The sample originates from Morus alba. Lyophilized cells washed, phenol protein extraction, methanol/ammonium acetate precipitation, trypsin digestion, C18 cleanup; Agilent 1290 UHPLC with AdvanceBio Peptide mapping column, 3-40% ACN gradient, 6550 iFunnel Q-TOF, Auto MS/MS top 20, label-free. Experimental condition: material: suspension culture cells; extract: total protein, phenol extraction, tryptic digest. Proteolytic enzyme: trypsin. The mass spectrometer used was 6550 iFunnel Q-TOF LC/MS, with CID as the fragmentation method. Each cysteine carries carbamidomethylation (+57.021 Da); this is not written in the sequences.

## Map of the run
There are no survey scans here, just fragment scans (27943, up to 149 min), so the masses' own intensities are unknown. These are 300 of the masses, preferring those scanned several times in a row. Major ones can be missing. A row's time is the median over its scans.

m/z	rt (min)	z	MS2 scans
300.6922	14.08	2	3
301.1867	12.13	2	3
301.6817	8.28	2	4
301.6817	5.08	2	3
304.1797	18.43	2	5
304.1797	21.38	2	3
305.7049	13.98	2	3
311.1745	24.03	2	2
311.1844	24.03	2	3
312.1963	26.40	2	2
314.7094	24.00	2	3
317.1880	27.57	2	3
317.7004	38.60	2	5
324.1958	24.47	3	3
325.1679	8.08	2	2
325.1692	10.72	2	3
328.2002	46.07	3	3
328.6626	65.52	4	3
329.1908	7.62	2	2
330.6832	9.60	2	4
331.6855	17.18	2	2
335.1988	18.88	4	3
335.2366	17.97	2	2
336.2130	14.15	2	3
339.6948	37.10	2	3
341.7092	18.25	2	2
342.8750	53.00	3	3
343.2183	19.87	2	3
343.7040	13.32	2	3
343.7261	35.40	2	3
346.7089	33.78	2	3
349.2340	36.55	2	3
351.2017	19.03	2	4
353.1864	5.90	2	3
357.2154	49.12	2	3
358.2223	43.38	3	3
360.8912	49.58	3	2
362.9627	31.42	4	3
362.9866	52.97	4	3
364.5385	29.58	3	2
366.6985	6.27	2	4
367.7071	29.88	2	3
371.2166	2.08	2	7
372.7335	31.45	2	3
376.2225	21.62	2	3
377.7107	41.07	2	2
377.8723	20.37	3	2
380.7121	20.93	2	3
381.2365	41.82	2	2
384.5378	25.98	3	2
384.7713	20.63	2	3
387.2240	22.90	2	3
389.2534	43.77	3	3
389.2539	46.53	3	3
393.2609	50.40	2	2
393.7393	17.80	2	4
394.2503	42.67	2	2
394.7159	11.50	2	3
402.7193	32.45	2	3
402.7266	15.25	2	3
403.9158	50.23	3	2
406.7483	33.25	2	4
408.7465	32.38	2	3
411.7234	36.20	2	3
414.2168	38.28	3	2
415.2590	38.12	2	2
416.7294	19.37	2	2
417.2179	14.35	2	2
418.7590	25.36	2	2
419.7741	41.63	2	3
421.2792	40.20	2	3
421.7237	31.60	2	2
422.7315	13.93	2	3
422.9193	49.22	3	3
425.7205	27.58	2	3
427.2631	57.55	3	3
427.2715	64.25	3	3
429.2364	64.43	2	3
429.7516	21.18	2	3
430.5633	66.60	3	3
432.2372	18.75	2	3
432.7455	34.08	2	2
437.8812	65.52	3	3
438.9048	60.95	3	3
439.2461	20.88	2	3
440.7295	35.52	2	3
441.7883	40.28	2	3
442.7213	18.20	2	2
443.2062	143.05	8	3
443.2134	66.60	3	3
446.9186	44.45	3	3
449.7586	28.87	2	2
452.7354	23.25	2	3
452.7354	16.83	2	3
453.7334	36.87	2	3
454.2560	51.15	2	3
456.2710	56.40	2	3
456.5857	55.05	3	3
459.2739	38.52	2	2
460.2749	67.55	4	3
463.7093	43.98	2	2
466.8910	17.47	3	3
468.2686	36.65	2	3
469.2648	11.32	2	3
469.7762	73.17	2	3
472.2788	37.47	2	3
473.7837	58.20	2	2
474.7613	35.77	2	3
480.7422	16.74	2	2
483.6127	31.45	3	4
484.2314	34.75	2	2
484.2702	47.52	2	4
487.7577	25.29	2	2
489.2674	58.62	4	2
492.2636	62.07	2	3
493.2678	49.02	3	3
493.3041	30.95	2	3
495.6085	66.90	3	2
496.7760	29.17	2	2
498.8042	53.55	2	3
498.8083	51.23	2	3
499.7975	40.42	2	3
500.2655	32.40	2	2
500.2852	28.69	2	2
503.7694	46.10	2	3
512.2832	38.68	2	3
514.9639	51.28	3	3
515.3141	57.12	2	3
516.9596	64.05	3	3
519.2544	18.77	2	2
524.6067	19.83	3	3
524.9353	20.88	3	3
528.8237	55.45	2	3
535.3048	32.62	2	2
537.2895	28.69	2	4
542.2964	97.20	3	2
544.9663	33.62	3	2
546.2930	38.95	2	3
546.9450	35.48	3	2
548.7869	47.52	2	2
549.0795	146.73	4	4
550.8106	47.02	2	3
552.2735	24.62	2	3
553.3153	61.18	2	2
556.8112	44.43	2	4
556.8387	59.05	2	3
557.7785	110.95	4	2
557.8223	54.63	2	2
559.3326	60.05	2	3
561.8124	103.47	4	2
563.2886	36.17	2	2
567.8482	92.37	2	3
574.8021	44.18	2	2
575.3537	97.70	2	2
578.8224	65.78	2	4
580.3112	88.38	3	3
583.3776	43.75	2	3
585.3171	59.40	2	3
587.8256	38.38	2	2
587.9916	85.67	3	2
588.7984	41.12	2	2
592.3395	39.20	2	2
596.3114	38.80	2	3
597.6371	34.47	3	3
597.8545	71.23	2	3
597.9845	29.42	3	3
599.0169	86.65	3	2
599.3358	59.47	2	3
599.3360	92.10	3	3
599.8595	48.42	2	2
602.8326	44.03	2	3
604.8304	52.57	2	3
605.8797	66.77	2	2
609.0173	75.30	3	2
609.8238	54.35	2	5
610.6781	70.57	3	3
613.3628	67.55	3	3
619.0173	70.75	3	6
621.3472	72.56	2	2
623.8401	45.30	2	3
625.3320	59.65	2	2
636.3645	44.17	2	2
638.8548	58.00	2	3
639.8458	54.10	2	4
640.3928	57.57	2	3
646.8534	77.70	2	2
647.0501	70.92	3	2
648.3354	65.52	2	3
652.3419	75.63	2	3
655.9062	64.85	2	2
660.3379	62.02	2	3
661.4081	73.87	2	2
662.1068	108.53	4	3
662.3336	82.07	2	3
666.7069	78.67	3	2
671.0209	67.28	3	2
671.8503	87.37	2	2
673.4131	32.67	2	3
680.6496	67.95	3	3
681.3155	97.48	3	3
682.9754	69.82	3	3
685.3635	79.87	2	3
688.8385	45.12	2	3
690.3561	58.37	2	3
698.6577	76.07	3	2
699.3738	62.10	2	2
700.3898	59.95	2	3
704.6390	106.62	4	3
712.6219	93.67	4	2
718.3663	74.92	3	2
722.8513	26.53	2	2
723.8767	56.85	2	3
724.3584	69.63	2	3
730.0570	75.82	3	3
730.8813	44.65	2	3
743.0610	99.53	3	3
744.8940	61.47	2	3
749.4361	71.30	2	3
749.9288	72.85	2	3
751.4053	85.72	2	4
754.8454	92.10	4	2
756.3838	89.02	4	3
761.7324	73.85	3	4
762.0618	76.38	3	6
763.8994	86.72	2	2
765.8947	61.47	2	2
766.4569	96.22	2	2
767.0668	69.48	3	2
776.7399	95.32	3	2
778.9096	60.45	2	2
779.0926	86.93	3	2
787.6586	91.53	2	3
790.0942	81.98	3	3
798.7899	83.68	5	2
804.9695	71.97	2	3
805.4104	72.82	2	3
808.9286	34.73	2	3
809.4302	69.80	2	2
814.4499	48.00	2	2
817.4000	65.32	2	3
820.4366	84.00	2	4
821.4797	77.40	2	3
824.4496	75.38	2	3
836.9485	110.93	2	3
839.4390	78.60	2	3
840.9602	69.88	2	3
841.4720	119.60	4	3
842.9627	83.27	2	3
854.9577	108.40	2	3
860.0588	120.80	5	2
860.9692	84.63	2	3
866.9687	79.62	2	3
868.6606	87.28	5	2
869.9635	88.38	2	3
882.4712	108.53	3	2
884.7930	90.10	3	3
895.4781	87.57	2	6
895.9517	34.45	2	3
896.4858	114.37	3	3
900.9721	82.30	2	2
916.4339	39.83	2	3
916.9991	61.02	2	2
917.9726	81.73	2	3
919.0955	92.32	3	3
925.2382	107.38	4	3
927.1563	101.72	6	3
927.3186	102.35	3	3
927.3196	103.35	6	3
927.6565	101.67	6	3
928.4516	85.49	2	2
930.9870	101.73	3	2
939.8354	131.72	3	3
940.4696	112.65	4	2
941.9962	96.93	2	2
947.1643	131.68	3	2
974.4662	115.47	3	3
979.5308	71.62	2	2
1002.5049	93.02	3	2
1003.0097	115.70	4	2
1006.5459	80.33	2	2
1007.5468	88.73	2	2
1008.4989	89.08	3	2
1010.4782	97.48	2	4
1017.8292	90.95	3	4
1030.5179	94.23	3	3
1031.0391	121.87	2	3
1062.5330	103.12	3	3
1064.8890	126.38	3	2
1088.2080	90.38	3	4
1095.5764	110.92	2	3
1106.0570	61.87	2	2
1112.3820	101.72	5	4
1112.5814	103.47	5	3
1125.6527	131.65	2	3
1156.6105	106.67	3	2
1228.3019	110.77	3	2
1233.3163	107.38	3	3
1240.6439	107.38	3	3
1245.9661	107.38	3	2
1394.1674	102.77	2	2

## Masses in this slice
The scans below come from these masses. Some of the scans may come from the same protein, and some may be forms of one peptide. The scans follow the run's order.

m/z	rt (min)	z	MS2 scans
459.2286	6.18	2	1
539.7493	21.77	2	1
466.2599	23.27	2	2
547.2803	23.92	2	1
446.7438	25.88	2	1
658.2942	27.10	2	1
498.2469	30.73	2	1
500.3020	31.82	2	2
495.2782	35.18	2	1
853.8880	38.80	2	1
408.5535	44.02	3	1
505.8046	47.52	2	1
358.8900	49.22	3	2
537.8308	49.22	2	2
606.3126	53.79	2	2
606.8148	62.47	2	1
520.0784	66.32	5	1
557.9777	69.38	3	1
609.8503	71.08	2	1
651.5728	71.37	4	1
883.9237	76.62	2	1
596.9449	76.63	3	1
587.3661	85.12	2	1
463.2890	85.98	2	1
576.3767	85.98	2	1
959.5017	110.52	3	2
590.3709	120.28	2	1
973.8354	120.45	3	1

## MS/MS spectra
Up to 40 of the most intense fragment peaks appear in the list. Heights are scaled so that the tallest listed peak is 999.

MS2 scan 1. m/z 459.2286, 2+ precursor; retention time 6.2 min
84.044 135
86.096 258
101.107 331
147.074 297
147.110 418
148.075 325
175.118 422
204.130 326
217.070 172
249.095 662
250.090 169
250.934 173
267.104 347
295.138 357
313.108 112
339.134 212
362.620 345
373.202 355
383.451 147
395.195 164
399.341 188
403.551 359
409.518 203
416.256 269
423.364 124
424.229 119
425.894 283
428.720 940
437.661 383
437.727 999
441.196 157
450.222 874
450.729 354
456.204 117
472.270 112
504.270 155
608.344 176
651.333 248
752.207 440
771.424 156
Peptide matches:
1) EHFEK[Carbamyl]GK | 0.90
Identified fragments:
- 84.044: imm(E-H2O)
- 101.107: imm(K)
- 147.110: y1
- 204.130: y2
- 249.095: b2-H2O
- 267.104: b2
- 504.270: y4
- 651.333: y5

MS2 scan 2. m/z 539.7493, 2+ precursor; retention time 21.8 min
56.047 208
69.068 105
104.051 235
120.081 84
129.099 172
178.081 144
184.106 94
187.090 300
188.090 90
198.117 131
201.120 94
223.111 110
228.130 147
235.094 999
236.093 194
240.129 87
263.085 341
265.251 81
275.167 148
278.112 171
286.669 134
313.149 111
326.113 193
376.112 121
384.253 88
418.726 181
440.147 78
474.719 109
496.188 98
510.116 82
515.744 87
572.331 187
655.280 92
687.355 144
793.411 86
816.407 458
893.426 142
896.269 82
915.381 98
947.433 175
Peptide matches:
1) MMEDPTVQK | 0.99
Identified fragments:
- 104.051: imm(M)
- 129.099: y1-H2O
- 201.120: int TV
- 228.130: int VQ
- 235.094: a2
- 263.085: b2
- 275.167: y2
- 286.669: y5++
- 376.112: int MED
- 572.331: y5
- 687.355: y6
- 816.407: y7
- 947.433: y8

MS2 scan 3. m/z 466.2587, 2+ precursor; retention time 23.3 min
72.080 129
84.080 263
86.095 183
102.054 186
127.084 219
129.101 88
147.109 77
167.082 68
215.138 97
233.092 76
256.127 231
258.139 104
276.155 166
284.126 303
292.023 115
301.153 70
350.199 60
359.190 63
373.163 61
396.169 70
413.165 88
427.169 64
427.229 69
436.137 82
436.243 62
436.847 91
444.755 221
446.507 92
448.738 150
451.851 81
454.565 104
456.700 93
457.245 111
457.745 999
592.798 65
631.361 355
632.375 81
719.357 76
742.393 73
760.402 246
Peptide matches:
1) K[Carbamyl]EELLEK | 0.75
2) [Carbamyl]-KEELLEK | 0.15
Identified fragments, assuming the first:
- 84.080: imm(K-NH3)
- 86.095: imm(L/I)
- 102.054: imm(E)
- 129.101: y1-H2O
- 276.155: y2
- 284.126: b2-NH3
- 301.153: b2
- 413.165: b3-NH3
- 457.245: parent-H2O++
- 457.745: parent-NH3++
- 631.361: y5
- 742.393: y6-H2O
- 760.402: y6

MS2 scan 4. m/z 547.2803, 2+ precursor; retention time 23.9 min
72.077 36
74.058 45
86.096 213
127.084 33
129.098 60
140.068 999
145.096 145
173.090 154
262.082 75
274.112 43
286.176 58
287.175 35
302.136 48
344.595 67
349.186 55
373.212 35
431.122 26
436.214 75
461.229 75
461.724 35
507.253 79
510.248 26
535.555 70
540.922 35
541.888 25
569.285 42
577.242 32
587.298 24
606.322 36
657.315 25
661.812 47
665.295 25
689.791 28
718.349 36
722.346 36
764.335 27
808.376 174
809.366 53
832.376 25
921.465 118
Peptide matches:
1) TALSDVASSSR | 0.99
Identified fragments:
- 86.096: imm(L/I)
- 145.096: a2
- 173.090: b2
- 286.176: b3
- 302.136: int SDV
- 349.186: y3
- 373.212: b4
- 436.214: y4
- 461.229: y9++
- 507.253: y5
- 569.285: b6-H2O
- 587.298: b6
- 606.322: y6
- 808.376: y8
- 921.465: y9

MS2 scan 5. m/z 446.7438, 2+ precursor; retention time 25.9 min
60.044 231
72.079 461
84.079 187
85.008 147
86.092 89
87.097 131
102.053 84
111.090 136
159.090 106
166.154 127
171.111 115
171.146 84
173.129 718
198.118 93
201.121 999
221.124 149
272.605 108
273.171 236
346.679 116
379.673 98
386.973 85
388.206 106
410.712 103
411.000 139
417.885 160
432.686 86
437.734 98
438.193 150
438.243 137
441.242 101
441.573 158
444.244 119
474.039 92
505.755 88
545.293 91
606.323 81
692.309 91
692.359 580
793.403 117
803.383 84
Peptide matches:
1) VTFTEPAK | 0.95
Identified fragments:
- 72.079: imm(V)
- 84.079: imm(K-NH3)
- 173.129: a2
- 201.121: b2
- 346.679: y6++
- 388.206: y7-H2O++
- 437.734: parent-H2O++
- 444.244: y4
- 545.293: y5
- 692.359: y6
- 793.403: y7

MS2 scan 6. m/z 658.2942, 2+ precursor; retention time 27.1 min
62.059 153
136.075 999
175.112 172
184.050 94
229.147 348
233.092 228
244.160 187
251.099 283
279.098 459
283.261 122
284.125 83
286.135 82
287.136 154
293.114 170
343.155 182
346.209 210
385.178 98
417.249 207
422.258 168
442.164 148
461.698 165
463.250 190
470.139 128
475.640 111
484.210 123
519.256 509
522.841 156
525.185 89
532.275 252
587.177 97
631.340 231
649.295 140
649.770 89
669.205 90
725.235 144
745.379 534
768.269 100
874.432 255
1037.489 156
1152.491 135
Peptide matches:
1) YDYENVDAGAAK | 0.99
Identified fragments:
- 136.075: imm(Y)
- 251.099: a2
- 279.098: b2
- 293.114: int YE
- 346.209: y4
- 417.249: y5
- 442.164: b3
- 519.256: y10++
- 532.275: y6
- 631.340: y7
- 649.295: parent-H2O++
- 649.770: parent-NH3++
- 745.379: y8
- 874.432: y9
- 1037.489: y10

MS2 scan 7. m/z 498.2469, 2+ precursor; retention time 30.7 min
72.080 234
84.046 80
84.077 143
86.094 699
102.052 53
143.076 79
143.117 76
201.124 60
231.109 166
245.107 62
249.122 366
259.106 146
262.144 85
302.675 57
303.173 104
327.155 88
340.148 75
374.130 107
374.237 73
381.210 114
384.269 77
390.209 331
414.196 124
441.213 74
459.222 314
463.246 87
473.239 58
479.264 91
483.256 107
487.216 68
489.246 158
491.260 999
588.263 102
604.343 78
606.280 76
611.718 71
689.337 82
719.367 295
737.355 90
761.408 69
Peptide matches:
1) EFDITSQR | 0.90
Identified fragments:
- 86.094: imm(L/I)
- 249.122: a2
- 259.106: b2-H2O
- 302.675: y5++
- 303.173: y2
- 374.130: b3-H2O
- 390.209: y3
- 487.216: b4-H2O
- 489.246: parent-H2O++
- 491.260: y4
- 588.263: b5-H2O
- 604.343: y5
- 606.280: b5
- 719.367: y6

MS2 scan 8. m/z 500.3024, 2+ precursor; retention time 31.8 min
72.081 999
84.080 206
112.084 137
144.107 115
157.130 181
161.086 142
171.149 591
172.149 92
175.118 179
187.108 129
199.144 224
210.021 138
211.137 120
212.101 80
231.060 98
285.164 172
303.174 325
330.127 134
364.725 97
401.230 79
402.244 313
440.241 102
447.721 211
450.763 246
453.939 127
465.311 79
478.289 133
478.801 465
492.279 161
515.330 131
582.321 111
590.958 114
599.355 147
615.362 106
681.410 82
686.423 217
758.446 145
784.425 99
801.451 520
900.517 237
Peptide matches:
1) VVDK[Carbamyl]LVGAR | 0.90
Identified fragments:
- 72.081: imm(V)
- 171.149: a2
- 175.118: y1
- 199.144: b2
- 285.164: y3-H2O
- 303.174: y3
- 401.230: y7++
- 402.244: y4
- 450.763: y8++
- 515.330: y5
- 686.423: y6
- 784.425: y7-NH3
- 801.451: y7
- 900.517: y8

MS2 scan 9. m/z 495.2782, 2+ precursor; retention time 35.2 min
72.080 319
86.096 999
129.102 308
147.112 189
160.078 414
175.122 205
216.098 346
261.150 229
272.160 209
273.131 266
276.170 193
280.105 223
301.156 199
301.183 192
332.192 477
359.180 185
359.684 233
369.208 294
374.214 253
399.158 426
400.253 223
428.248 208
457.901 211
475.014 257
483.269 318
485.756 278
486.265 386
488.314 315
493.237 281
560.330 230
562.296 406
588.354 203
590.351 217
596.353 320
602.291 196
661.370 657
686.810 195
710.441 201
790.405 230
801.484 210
Peptide matches:
1) GSAIVVMANK | 0.95
Identified fragments:
- 72.080: imm(V)
- 86.096: imm(L/I)
- 129.102: y1-H2O
- 147.112: y1
- 216.098: b3
- 272.160: int SAI
- 332.192: y3
- 400.253: a5
- 428.248: b5
- 486.265: parent-H2O++
- 562.296: y5
- 661.370: y6

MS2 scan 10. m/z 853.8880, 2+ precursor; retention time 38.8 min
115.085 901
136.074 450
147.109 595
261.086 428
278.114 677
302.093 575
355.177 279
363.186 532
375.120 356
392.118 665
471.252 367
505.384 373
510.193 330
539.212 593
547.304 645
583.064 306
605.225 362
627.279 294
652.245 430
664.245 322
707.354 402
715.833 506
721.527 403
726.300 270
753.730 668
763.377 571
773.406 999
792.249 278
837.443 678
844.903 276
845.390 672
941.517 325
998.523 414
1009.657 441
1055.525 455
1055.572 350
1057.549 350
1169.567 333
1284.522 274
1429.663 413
Peptide matches:
1) YNMENGGPAPEAITDK | 0.99
Identified fragments:
- 136.074: imm(Y)
- 261.086: b2-NH3
- 278.114: b2
- 363.186: y3
- 471.252: y9++
- 547.304: y5
- 652.245: b5
- 773.406: y7
- 845.390: parent-NH3++
- 998.523: y10
- 1055.525: y11
- 1169.567: y12
- 1429.663: y14

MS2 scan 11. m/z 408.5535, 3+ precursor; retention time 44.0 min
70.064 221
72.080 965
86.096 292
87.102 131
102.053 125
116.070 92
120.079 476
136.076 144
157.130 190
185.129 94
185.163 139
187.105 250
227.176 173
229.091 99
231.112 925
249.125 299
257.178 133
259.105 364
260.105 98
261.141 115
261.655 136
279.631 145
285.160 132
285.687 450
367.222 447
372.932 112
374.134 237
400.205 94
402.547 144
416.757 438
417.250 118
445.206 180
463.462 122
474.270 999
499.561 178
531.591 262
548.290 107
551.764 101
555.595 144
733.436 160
Peptide matches:
1) EFDVYGPIKR | 0.99
Identified fragments:
- 70.064: imm(P)
- 72.080: imm(V)
- 86.096: imm(L/I)
- 102.053: a1
- 120.079: imm(F)
- 136.076: imm(Y)
- 249.125: a2
- 257.178: y4++
- 259.105: b2-H2O
- 285.687: y5++
- 367.222: y6++
- 374.134: b3-H2O
- 402.547: parent-H2O+++
- 416.757: y7++
- 474.270: y8++
- 733.436: y6

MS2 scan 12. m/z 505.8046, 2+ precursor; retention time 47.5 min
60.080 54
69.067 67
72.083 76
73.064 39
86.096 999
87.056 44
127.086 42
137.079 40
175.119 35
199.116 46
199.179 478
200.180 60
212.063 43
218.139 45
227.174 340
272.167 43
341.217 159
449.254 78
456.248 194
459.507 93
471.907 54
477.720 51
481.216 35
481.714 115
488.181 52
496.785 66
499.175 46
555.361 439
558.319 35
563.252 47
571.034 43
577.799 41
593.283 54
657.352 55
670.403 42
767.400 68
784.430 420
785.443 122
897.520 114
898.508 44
Peptide matches:
1) ILNDPGILR | 0.95
Identified fragments:
- 86.096: imm(L/I)
- 87.056: imm(N)
- 175.119: y1
- 199.179: a2
- 227.174: b2
- 341.217: b3
- 449.254: y8++
- 456.248: b4
- 555.361: y5
- 593.283: b6-NH3
- 767.400: y7-NH3
- 784.430: y7
- 897.520: y8

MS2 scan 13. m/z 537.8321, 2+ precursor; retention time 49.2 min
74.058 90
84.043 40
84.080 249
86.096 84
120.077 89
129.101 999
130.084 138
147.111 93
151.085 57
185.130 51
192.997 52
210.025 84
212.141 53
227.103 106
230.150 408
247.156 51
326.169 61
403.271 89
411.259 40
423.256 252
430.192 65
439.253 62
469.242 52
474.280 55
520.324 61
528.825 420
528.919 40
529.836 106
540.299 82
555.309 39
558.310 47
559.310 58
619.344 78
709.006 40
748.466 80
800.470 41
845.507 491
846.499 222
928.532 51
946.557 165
Peptide matches:
1) KTPEVIFLK | 0.99
Identified fragments:
- 74.058: imm(T)
- 84.043: imm(E-H2O)
- 84.080: imm(K-NH3)
- 86.096: imm(L/I)
- 129.101: y1-H2O
- 130.084: y1-NH3
- 147.111: y1
- 212.141: b2-H2O
- 230.150: b2
- 326.169: int PEV
- 423.256: y7++
- 439.253: int PEVI
- 528.825: parent-H2O++
- 555.309: b5
- 748.466: y6
- 845.507: y7
- 928.532: b8
- 946.557: y8

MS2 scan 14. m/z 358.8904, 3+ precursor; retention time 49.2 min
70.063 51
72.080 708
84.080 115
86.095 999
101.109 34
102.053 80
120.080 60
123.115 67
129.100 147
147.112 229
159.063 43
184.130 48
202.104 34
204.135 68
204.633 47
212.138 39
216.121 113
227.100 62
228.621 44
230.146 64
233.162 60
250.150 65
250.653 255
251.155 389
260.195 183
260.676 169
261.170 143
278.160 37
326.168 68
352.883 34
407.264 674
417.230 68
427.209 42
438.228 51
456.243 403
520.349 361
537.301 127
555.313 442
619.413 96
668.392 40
The same neutral mass as scan 13, in a different charge state and at about the same time. Shared peaks include scan 13's b2, b5 and y1.
Peptide matches:
1) KTPEVIFLK | 0.99
Identified fragments:
- 70.063: imm(P)
- 72.080: imm(V)
- 84.080: imm(K-NH3)
- 86.095: imm(L/I)
- 101.109: a1
- 102.053: imm(E)
- 120.080: imm(F)
- 129.100: y1-H2O
- 147.112: y1
- 204.135: y3++
- 212.138: b2-H2O
- 227.100: int PE
- 228.621: b4++
- 230.146: b2
- 260.195: y2
- 260.676: y4++
- 278.160: b5++
- 326.168: int PEV
- 352.883: parent-H2O+++
- 407.264: y3
- 438.228: b4-H2O
- 456.243: b4
- 520.349: y4
- 537.301: b5-H2O
- 555.313: b5
- 619.413: y5
- 668.392: b6

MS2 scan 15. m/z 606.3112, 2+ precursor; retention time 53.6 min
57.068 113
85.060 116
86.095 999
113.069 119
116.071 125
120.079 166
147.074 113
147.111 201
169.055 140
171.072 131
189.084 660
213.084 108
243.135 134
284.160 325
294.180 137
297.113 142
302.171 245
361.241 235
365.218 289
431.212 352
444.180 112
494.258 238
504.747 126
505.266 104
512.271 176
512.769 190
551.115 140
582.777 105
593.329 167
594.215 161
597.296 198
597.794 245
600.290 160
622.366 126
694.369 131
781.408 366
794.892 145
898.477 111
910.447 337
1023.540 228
Peptide matches:
1) TSLESTVEAFK | 0.99
Identified fragments:
- 86.095: imm(L/I)
- 120.079: imm(F)
- 147.111: y1
- 189.084: b2
- 243.135: int LE
- 284.160: b3-H2O
- 294.180: y2
- 302.171: b3
- 365.218: y3
- 431.212: b4
- 494.258: y4
- 512.271: y9++
- 512.769: y9++ iso1
- 593.329: y5
- 597.296: parent-H2O++
- 597.794: parent-NH3++
- 694.369: y6
- 781.408: y7
- 910.447: y8
- 1023.540: y9

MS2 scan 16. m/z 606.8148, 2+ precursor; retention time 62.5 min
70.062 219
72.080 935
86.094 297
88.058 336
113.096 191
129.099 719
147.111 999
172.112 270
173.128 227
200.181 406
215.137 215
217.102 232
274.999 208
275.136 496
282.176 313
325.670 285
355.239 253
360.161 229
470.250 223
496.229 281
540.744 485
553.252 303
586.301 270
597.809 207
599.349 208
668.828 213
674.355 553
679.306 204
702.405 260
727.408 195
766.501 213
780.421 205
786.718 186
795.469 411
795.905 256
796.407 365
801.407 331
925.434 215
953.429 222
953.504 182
Peptide matches: unidentified

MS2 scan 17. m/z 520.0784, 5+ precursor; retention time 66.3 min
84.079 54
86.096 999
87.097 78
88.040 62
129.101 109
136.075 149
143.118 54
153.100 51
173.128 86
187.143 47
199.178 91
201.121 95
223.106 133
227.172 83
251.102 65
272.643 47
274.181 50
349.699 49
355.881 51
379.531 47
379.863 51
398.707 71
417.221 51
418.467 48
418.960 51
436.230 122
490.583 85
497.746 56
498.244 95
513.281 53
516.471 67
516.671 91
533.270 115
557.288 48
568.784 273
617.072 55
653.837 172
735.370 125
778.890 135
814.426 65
Peptide matches:
1) ILKDDQTLLSYGLAADHTVHMVR | 0.90
Identified fragments:
- 86.096: imm(L/I)
- 88.040: imm(D)
- 136.075: imm(Y)
- 199.178: a2
- 223.106: int SY-CO
- 227.172: b2
- 251.102: int SY
- 379.531: y10+++
- 379.863: y10+++ iso1
- 398.707: b7-H2O++
- 417.221: y11+++
- 436.230: y12+++
- 490.583: y13+++
- 497.746: y8++
- 516.471: parent-H2O^5
- 516.671: parent-NH3^5
- 533.270: y9++
- 557.288: y15+++
- 568.784: y10++
- 653.837: y12++
- 735.370: y13++
- 778.890: y14++
- 814.426: b7

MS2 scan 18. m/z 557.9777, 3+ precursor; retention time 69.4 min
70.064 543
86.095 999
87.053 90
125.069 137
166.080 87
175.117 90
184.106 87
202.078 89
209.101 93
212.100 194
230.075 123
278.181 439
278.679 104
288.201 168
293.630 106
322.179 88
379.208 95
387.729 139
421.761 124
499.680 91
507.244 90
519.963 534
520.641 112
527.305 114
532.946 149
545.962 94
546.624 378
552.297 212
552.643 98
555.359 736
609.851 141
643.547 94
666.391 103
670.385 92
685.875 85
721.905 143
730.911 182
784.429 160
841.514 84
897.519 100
Relative to scan 12, this peptide measures about 661.32 Da heavier. Shared peaks include scan 12's y1, y5, y7 and y8.
Peptide matches:
1) NPELAHILNDPGILR | 0.99
Identified fragments:
- 70.064: imm(P)
- 86.095: imm(L/I)
- 87.053: a1
- 175.117: y1
- 184.106: a2
- 209.101: int AH
- 212.100: b2
- 230.075: int ND
- 278.181: y5++
- 288.201: y2
- 379.208: b7-H2O++
- 507.244: b5-H2O
- 519.963: y14+++
- 552.297: parent-NH3+++
- 555.359: y5
- 609.851: y11++
- 666.391: y12++
- 670.385: y6
- 721.905: y13-H2O++
- 730.911: y13++
- 784.429: y7
- 897.519: y8

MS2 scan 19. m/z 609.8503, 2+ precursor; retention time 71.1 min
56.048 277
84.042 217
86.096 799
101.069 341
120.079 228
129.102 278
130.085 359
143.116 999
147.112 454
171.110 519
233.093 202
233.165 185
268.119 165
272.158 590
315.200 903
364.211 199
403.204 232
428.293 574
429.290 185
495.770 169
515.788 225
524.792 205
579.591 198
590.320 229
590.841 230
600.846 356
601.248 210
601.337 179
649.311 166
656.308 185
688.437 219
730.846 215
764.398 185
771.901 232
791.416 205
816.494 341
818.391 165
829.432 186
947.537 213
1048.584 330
Peptide matches:
1) AVTMQFLLPAK | 0.99
Identified fragments:
- 86.096: imm(L/I)
- 101.069: imm(Q)
- 120.079: imm(F)
- 129.102: y1-H2O
- 130.085: y1-NH3
- 143.116: a2
- 147.112: y1
- 171.110: b2
- 233.093: int TM
- 272.158: b3
- 315.200: y3
- 403.204: b4
- 428.293: y4
- 515.788: y9-H2O++
- 524.792: y9++
- 600.846: parent-H2O++
- 601.337: parent-NH3++
- 688.437: y6
- 791.416: b7
- 816.494: y7
- 947.537: y8
- 1048.584: y9

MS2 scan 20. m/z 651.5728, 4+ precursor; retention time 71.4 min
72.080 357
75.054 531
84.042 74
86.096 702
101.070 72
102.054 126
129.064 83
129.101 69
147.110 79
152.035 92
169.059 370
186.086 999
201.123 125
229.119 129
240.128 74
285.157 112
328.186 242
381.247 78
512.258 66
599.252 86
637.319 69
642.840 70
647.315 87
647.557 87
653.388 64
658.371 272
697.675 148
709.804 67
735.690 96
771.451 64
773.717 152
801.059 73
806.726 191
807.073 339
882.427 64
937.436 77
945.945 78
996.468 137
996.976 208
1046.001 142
Peptide matches:
1) GQVDLVTETDKECEDLIFNHLK | 0.90
Identified fragments:
- 72.080: imm(V)
- 86.096: imm(L/I)
- 101.070: imm(Q)
- 102.054: imm(E)
- 129.101: y1-H2O
- 147.110: y1
- 169.059: b2-NH3
- 186.086: b2
- 201.123: int VT
- 229.119: int DL
- 285.157: b3
- 328.186: int VDL
- 512.258: int IFNH
- 637.319: y21++++
- 647.315: parent-NH3++++
- 658.371: y5
- 697.675: y17+++
- 771.451: y6
- 773.717: y19+++
- 806.726: y20+++
- 937.436: y15-NH3++
- 945.945: y15++
- 996.468: y16++
- 996.976: y16++ iso1
- 1046.001: y17++

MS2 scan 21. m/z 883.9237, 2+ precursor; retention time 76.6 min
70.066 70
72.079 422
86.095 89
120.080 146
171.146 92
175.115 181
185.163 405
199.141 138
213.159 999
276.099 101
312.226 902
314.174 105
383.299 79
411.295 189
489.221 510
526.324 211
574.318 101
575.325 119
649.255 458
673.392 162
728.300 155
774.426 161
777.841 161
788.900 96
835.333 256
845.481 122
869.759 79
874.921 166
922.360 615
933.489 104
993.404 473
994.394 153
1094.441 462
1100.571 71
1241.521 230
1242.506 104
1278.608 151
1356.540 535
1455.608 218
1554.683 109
Peptide matches:
1) LVVVDFTASWCGPCR | 0.99
Identified fragments:
- 70.066: imm(P)
- 72.079: imm(V)
- 86.095: imm(L/I)
- 120.080: imm(F)
- 185.163: a2
- 199.141: int VV
- 213.159: b2
- 312.226: b3
- 383.299: a4
- 411.295: b4
- 489.221: y4
- 526.324: b5
- 649.255: y5
- 673.392: b6
- 728.300: y12++
- 774.426: b7
- 777.841: y13++
- 835.333: y6
- 845.481: b8
- 874.921: parent-H2O++
- 922.360: y7
- 993.404: y8
- 1094.441: y9
- 1100.571: b10-H2O
- 1241.521: y10
- 1278.608: b11
- 1356.540: y11
- 1455.608: y12
- 1554.683: y13

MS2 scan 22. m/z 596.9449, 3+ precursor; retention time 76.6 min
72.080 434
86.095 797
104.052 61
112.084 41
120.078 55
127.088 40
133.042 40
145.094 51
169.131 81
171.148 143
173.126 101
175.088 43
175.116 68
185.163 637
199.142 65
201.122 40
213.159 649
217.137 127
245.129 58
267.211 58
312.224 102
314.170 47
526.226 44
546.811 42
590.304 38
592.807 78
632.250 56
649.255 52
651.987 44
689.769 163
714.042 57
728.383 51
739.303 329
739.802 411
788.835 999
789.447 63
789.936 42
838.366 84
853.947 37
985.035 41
Peptide matches: unassigned

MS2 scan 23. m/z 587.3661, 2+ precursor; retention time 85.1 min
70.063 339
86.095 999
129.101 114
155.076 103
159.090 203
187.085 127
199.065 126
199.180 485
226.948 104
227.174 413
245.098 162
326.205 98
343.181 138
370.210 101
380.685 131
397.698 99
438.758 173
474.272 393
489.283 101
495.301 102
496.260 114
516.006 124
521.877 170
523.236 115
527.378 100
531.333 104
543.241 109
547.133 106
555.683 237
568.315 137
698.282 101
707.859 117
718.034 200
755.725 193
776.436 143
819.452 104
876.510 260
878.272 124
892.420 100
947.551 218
Peptide matches: unidentified

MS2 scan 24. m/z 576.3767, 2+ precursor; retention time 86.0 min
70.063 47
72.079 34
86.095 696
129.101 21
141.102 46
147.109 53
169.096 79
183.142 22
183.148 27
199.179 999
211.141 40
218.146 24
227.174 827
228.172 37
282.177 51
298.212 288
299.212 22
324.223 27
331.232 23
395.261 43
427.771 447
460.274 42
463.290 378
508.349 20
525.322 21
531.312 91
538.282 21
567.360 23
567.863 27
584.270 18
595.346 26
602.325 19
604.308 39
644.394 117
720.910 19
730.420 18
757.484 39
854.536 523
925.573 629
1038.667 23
Peptide matches:
1) LIAPILAELAK | 0.99
Identified fragments:
- 70.063: imm(P)
- 86.095: imm(L/I)
- 129.101: y1-H2O
- 141.102: int AP-CO
- 169.096: int AP
- 199.179: a2
- 218.146: y2
- 227.174: b2
- 298.212: b3
- 331.232: y3
- 395.261: b4
- 427.771: y8++
- 460.274: y4
- 463.290: y9++
- 508.349: b5
- 531.312: y5
- 567.360: parent-H2O++
- 567.863: parent-NH3++
- 644.394: y6
- 757.484: y7
- 854.536: y8
- 925.573: y9
- 1038.667: y10

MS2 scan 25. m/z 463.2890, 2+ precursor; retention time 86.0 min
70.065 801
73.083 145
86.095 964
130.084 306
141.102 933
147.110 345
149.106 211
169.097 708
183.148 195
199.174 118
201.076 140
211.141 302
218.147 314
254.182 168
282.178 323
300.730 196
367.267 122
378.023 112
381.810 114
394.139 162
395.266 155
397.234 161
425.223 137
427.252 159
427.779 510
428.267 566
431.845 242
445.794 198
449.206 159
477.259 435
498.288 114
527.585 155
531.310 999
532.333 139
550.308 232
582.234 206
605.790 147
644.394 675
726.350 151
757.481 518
Against scan 24, the neutral mass is about 226.18 Da lighter. Recurring here: that scan's y2, y5, y6, y7 and y8++. Shifted by that mass: that scan's b5 to 282.178 (b3 here).
Peptide matches:
1) APILAELAK | 0.98
Identified fragments:
- 70.065: imm(P)
- 86.095: imm(L/I)
- 130.084: y1-NH3
- 141.102: a2
- 169.097: b2
- 218.147: y2
- 254.182: a3
- 282.178: b3
- 367.267: a4
- 395.266: b4
- 427.252: int ILAE
- 427.779: y8++
- 531.310: y5
- 644.394: y6
- 757.481: y7

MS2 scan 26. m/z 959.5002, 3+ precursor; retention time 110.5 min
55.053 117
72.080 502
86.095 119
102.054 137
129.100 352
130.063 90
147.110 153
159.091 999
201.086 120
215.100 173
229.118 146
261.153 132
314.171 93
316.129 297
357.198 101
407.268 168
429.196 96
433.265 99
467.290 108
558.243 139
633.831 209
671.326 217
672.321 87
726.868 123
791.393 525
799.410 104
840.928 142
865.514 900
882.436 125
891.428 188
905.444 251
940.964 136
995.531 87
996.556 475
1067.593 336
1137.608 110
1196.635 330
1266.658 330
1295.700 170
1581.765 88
Peptide matches:
1) VDVDELKPVAAEWEVEAMPTFLFLK | 0.99
Identified fragments:
- 72.080: imm(V)
- 86.095: imm(L/I)
- 102.054: imm(E)
- 147.110: y1
- 159.091: imm(W)
- 201.086: int AE
- 215.100: b2
- 229.118: int EV
- 314.171: b3
- 316.129: int EW
- 407.268: y3
- 429.196: b4
- 433.265: y7++
- 558.243: b5
- 633.831: b12++
- 671.326: b6
- 726.868: b13++
- 791.393: b14++
- 799.410: b7
- 840.928: b15++
- 865.514: y7
- 905.444: b16++
- 940.964: b17++
- 995.531: b9
- 996.556: y8
- 1067.593: y9
- 1137.608: b11
- 1196.635: y10
- 1266.658: b12
- 1295.700: y11
- 1581.765: b14

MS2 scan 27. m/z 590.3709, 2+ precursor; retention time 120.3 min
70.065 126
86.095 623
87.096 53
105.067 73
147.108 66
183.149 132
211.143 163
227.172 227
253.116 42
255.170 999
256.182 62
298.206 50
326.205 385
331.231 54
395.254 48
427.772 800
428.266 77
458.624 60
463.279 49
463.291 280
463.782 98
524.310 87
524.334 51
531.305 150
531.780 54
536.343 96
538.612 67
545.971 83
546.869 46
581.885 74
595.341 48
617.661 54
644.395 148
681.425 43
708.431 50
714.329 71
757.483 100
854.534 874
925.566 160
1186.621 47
Against scan 24, the neutral mass is about 27.99 Da heavier. Recurring here: scan 24's y3, y5, y6, y7, y8, y8++, y9 and y9++. Shifted by that mass: that scan's b2 to 255.170, b3 to 326.205, b5 to 536.343.
Peptide matches:
1) [Formyl]-LIAPILAELAK | 0.85
Identified fragments:
- 70.065: imm(P)
- 86.095: imm(L/I)
- 183.149: int PI-CO
- 211.143: int PI
- 227.172: a2
- 255.170: b2
- 326.205: b3
- 331.231: y3
- 427.772: y8++
- 463.291: y9++
- 524.310: int PILAE
- 531.305: y5
- 536.343: b5
- 644.395: y6
- 757.483: y7
- 854.534: y8
- 925.566: y9

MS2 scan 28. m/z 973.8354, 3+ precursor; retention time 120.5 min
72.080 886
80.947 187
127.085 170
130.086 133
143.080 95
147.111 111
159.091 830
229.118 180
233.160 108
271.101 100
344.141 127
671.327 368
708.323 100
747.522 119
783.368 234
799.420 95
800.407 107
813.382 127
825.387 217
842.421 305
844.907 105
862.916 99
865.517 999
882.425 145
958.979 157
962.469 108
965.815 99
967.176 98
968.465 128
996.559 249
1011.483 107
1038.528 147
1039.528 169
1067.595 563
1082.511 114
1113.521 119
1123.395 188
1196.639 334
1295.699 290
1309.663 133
Peptide matches:
1) VDVDELK[Carbamyl]PVAAEWEVEAMPTFLFLK | 0.35
Identified fragments:
- 72.080: imm(V)
- 130.086: y1-NH3
- 143.080: int AA
- 147.111: y1
- 159.091: imm(W)
- 229.118: int EV
- 671.327: b6
- 825.387: b7-NH3
- 842.421: b7
- 865.517: y7
- 962.469: b17++
- 996.559: y8
- 1038.528: b9
- 1039.528: y18++
- 1067.595: y9
- 1196.639: y10
- 1295.699: y11
- 1309.663: b12

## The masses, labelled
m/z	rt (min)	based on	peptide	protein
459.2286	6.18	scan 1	EHFEK[Carbamyl]GK	Thioredoxin H-type 1 (W9S3Z3)
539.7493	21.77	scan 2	MMEDPTVQK	Protein TIC 40, chloroplastic (W9R4M4)
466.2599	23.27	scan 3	K[Carbamyl]EELLEK (site uncertain)	Thioredoxin H-type 1 (W9S3Z3)
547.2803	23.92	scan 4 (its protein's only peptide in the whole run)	TALSDVASSSR	Protein phosphatase inhibitor 2 (W9RWR4) (rests on one peptide)
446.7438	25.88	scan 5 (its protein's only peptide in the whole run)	VTFTEPAK	Glycosyl hydrolase family 95 N-terminal domain-containing protein (W9QTM7) (rests on one peptide)
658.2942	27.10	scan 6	YDYENVDAGAAK	phosphoglucomutase (alpha-D-glucose-1,6-bisphosphate-dependent) (W9RGV2)
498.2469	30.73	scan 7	EFDITSQR	Inositol-1-monophosphatase (W9RJH3)
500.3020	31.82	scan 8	VVDK[Carbamyl]LVGAR	Thioredoxin H-type 1 (W9S3Z3)
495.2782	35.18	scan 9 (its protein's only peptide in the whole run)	GSAIVVMANK	DnaJ homolog subfamily C member 17 (W9QWU0) (rests on one peptide)
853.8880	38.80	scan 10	YNMENGGPAPEAITDK	phosphoglucomutase (alpha-D-glucose-1,6-bisphosphate-dependent) (W9RGV2)
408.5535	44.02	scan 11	EFDVYGPIKR	U1 small nuclear ribonucleoprotein 70 kDa (W9SDG3)
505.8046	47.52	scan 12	ILNDPGILR	Ubiquilin-1 (W9S8S6)
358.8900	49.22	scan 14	KTPEVIFLK	Thioredoxin H-type 1 (W9S3Z3)
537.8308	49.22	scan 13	KTPEVIFLK	Thioredoxin H-type 1 (W9S3Z3)
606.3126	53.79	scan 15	TSLESTVEAFK	Ubiquilin-1 (W9S8S6)
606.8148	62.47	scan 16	not assigned	-
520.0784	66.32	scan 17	ILKDDQTLLSYGLAADHTVHMVR	Ubiquilin-1 (W9S8S6)
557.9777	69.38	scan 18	NPELAHILNDPGILR	Ubiquilin-1 (W9S8S6)
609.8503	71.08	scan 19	AVTMQFLLPAK	Heme-binding-like protein (W9RGH7)
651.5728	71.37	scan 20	GQVDLVTETDKECEDLIFNHLK	Inositol-1-monophosphatase (W9RJH3)
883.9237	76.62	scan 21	LVVVDFTASWCGPCR	Thioredoxin H-type 1 (W9S3Z3)
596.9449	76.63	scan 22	not assigned	-
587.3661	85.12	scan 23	not assigned	-
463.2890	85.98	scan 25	APILAELAK	Thioredoxin H-type 1 (W9S3Z3)
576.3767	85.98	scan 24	LIAPILAELAK	Thioredoxin H-type 1 (W9S3Z3)
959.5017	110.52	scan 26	VDVDELKPVAAEWEVEAMPTFLFLK	Thioredoxin H-type 1 (W9S3Z3)
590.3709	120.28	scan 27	[Formyl]-LIAPILAELAK	Thioredoxin H-type 1 (W9S3Z3)
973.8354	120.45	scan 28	VDVDELK[Carbamyl]PVAAEWEVEAMPTFLFLK (only a guess)	Thioredoxin H-type 1 (W9S3Z3), if the peptide is right

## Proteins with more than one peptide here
- Scans 1, 3, 8, 13, 14, 21, 24, 25, 26 and 27: 8 peptides of Thioredoxin H-type 1 (L484_021898, W9S3Z3, Morus notabilis). These scans cover residues 77-83, 88-147 and 151-166 of its 174 residues. Scan 28 may belong here too.
- Scans 6 and 10: 2 peptides of phosphoglucomutase (alpha-D-glucose-1,6-bisphosphate-dependent) (L484_011993, W9RGV2, Morus notabilis). These scans cover residues 138-153 and 447-458 of its 582 residues.
- Scans 7 and 20: 2 peptides of Inositol-1-monophosphatase (L484_004271, W9RJH3, Morus notabilis). These scans cover residues 128-149 and 344-351 of its 371 residues.
- Scans 12, 15, 17 and 18: 4 peptides of Ubiquilin-1 (L484_006581, W9S8S6, Morus notabilis). These scans cover residues 36-46, 68-90 and 216-230 of its 553 residues.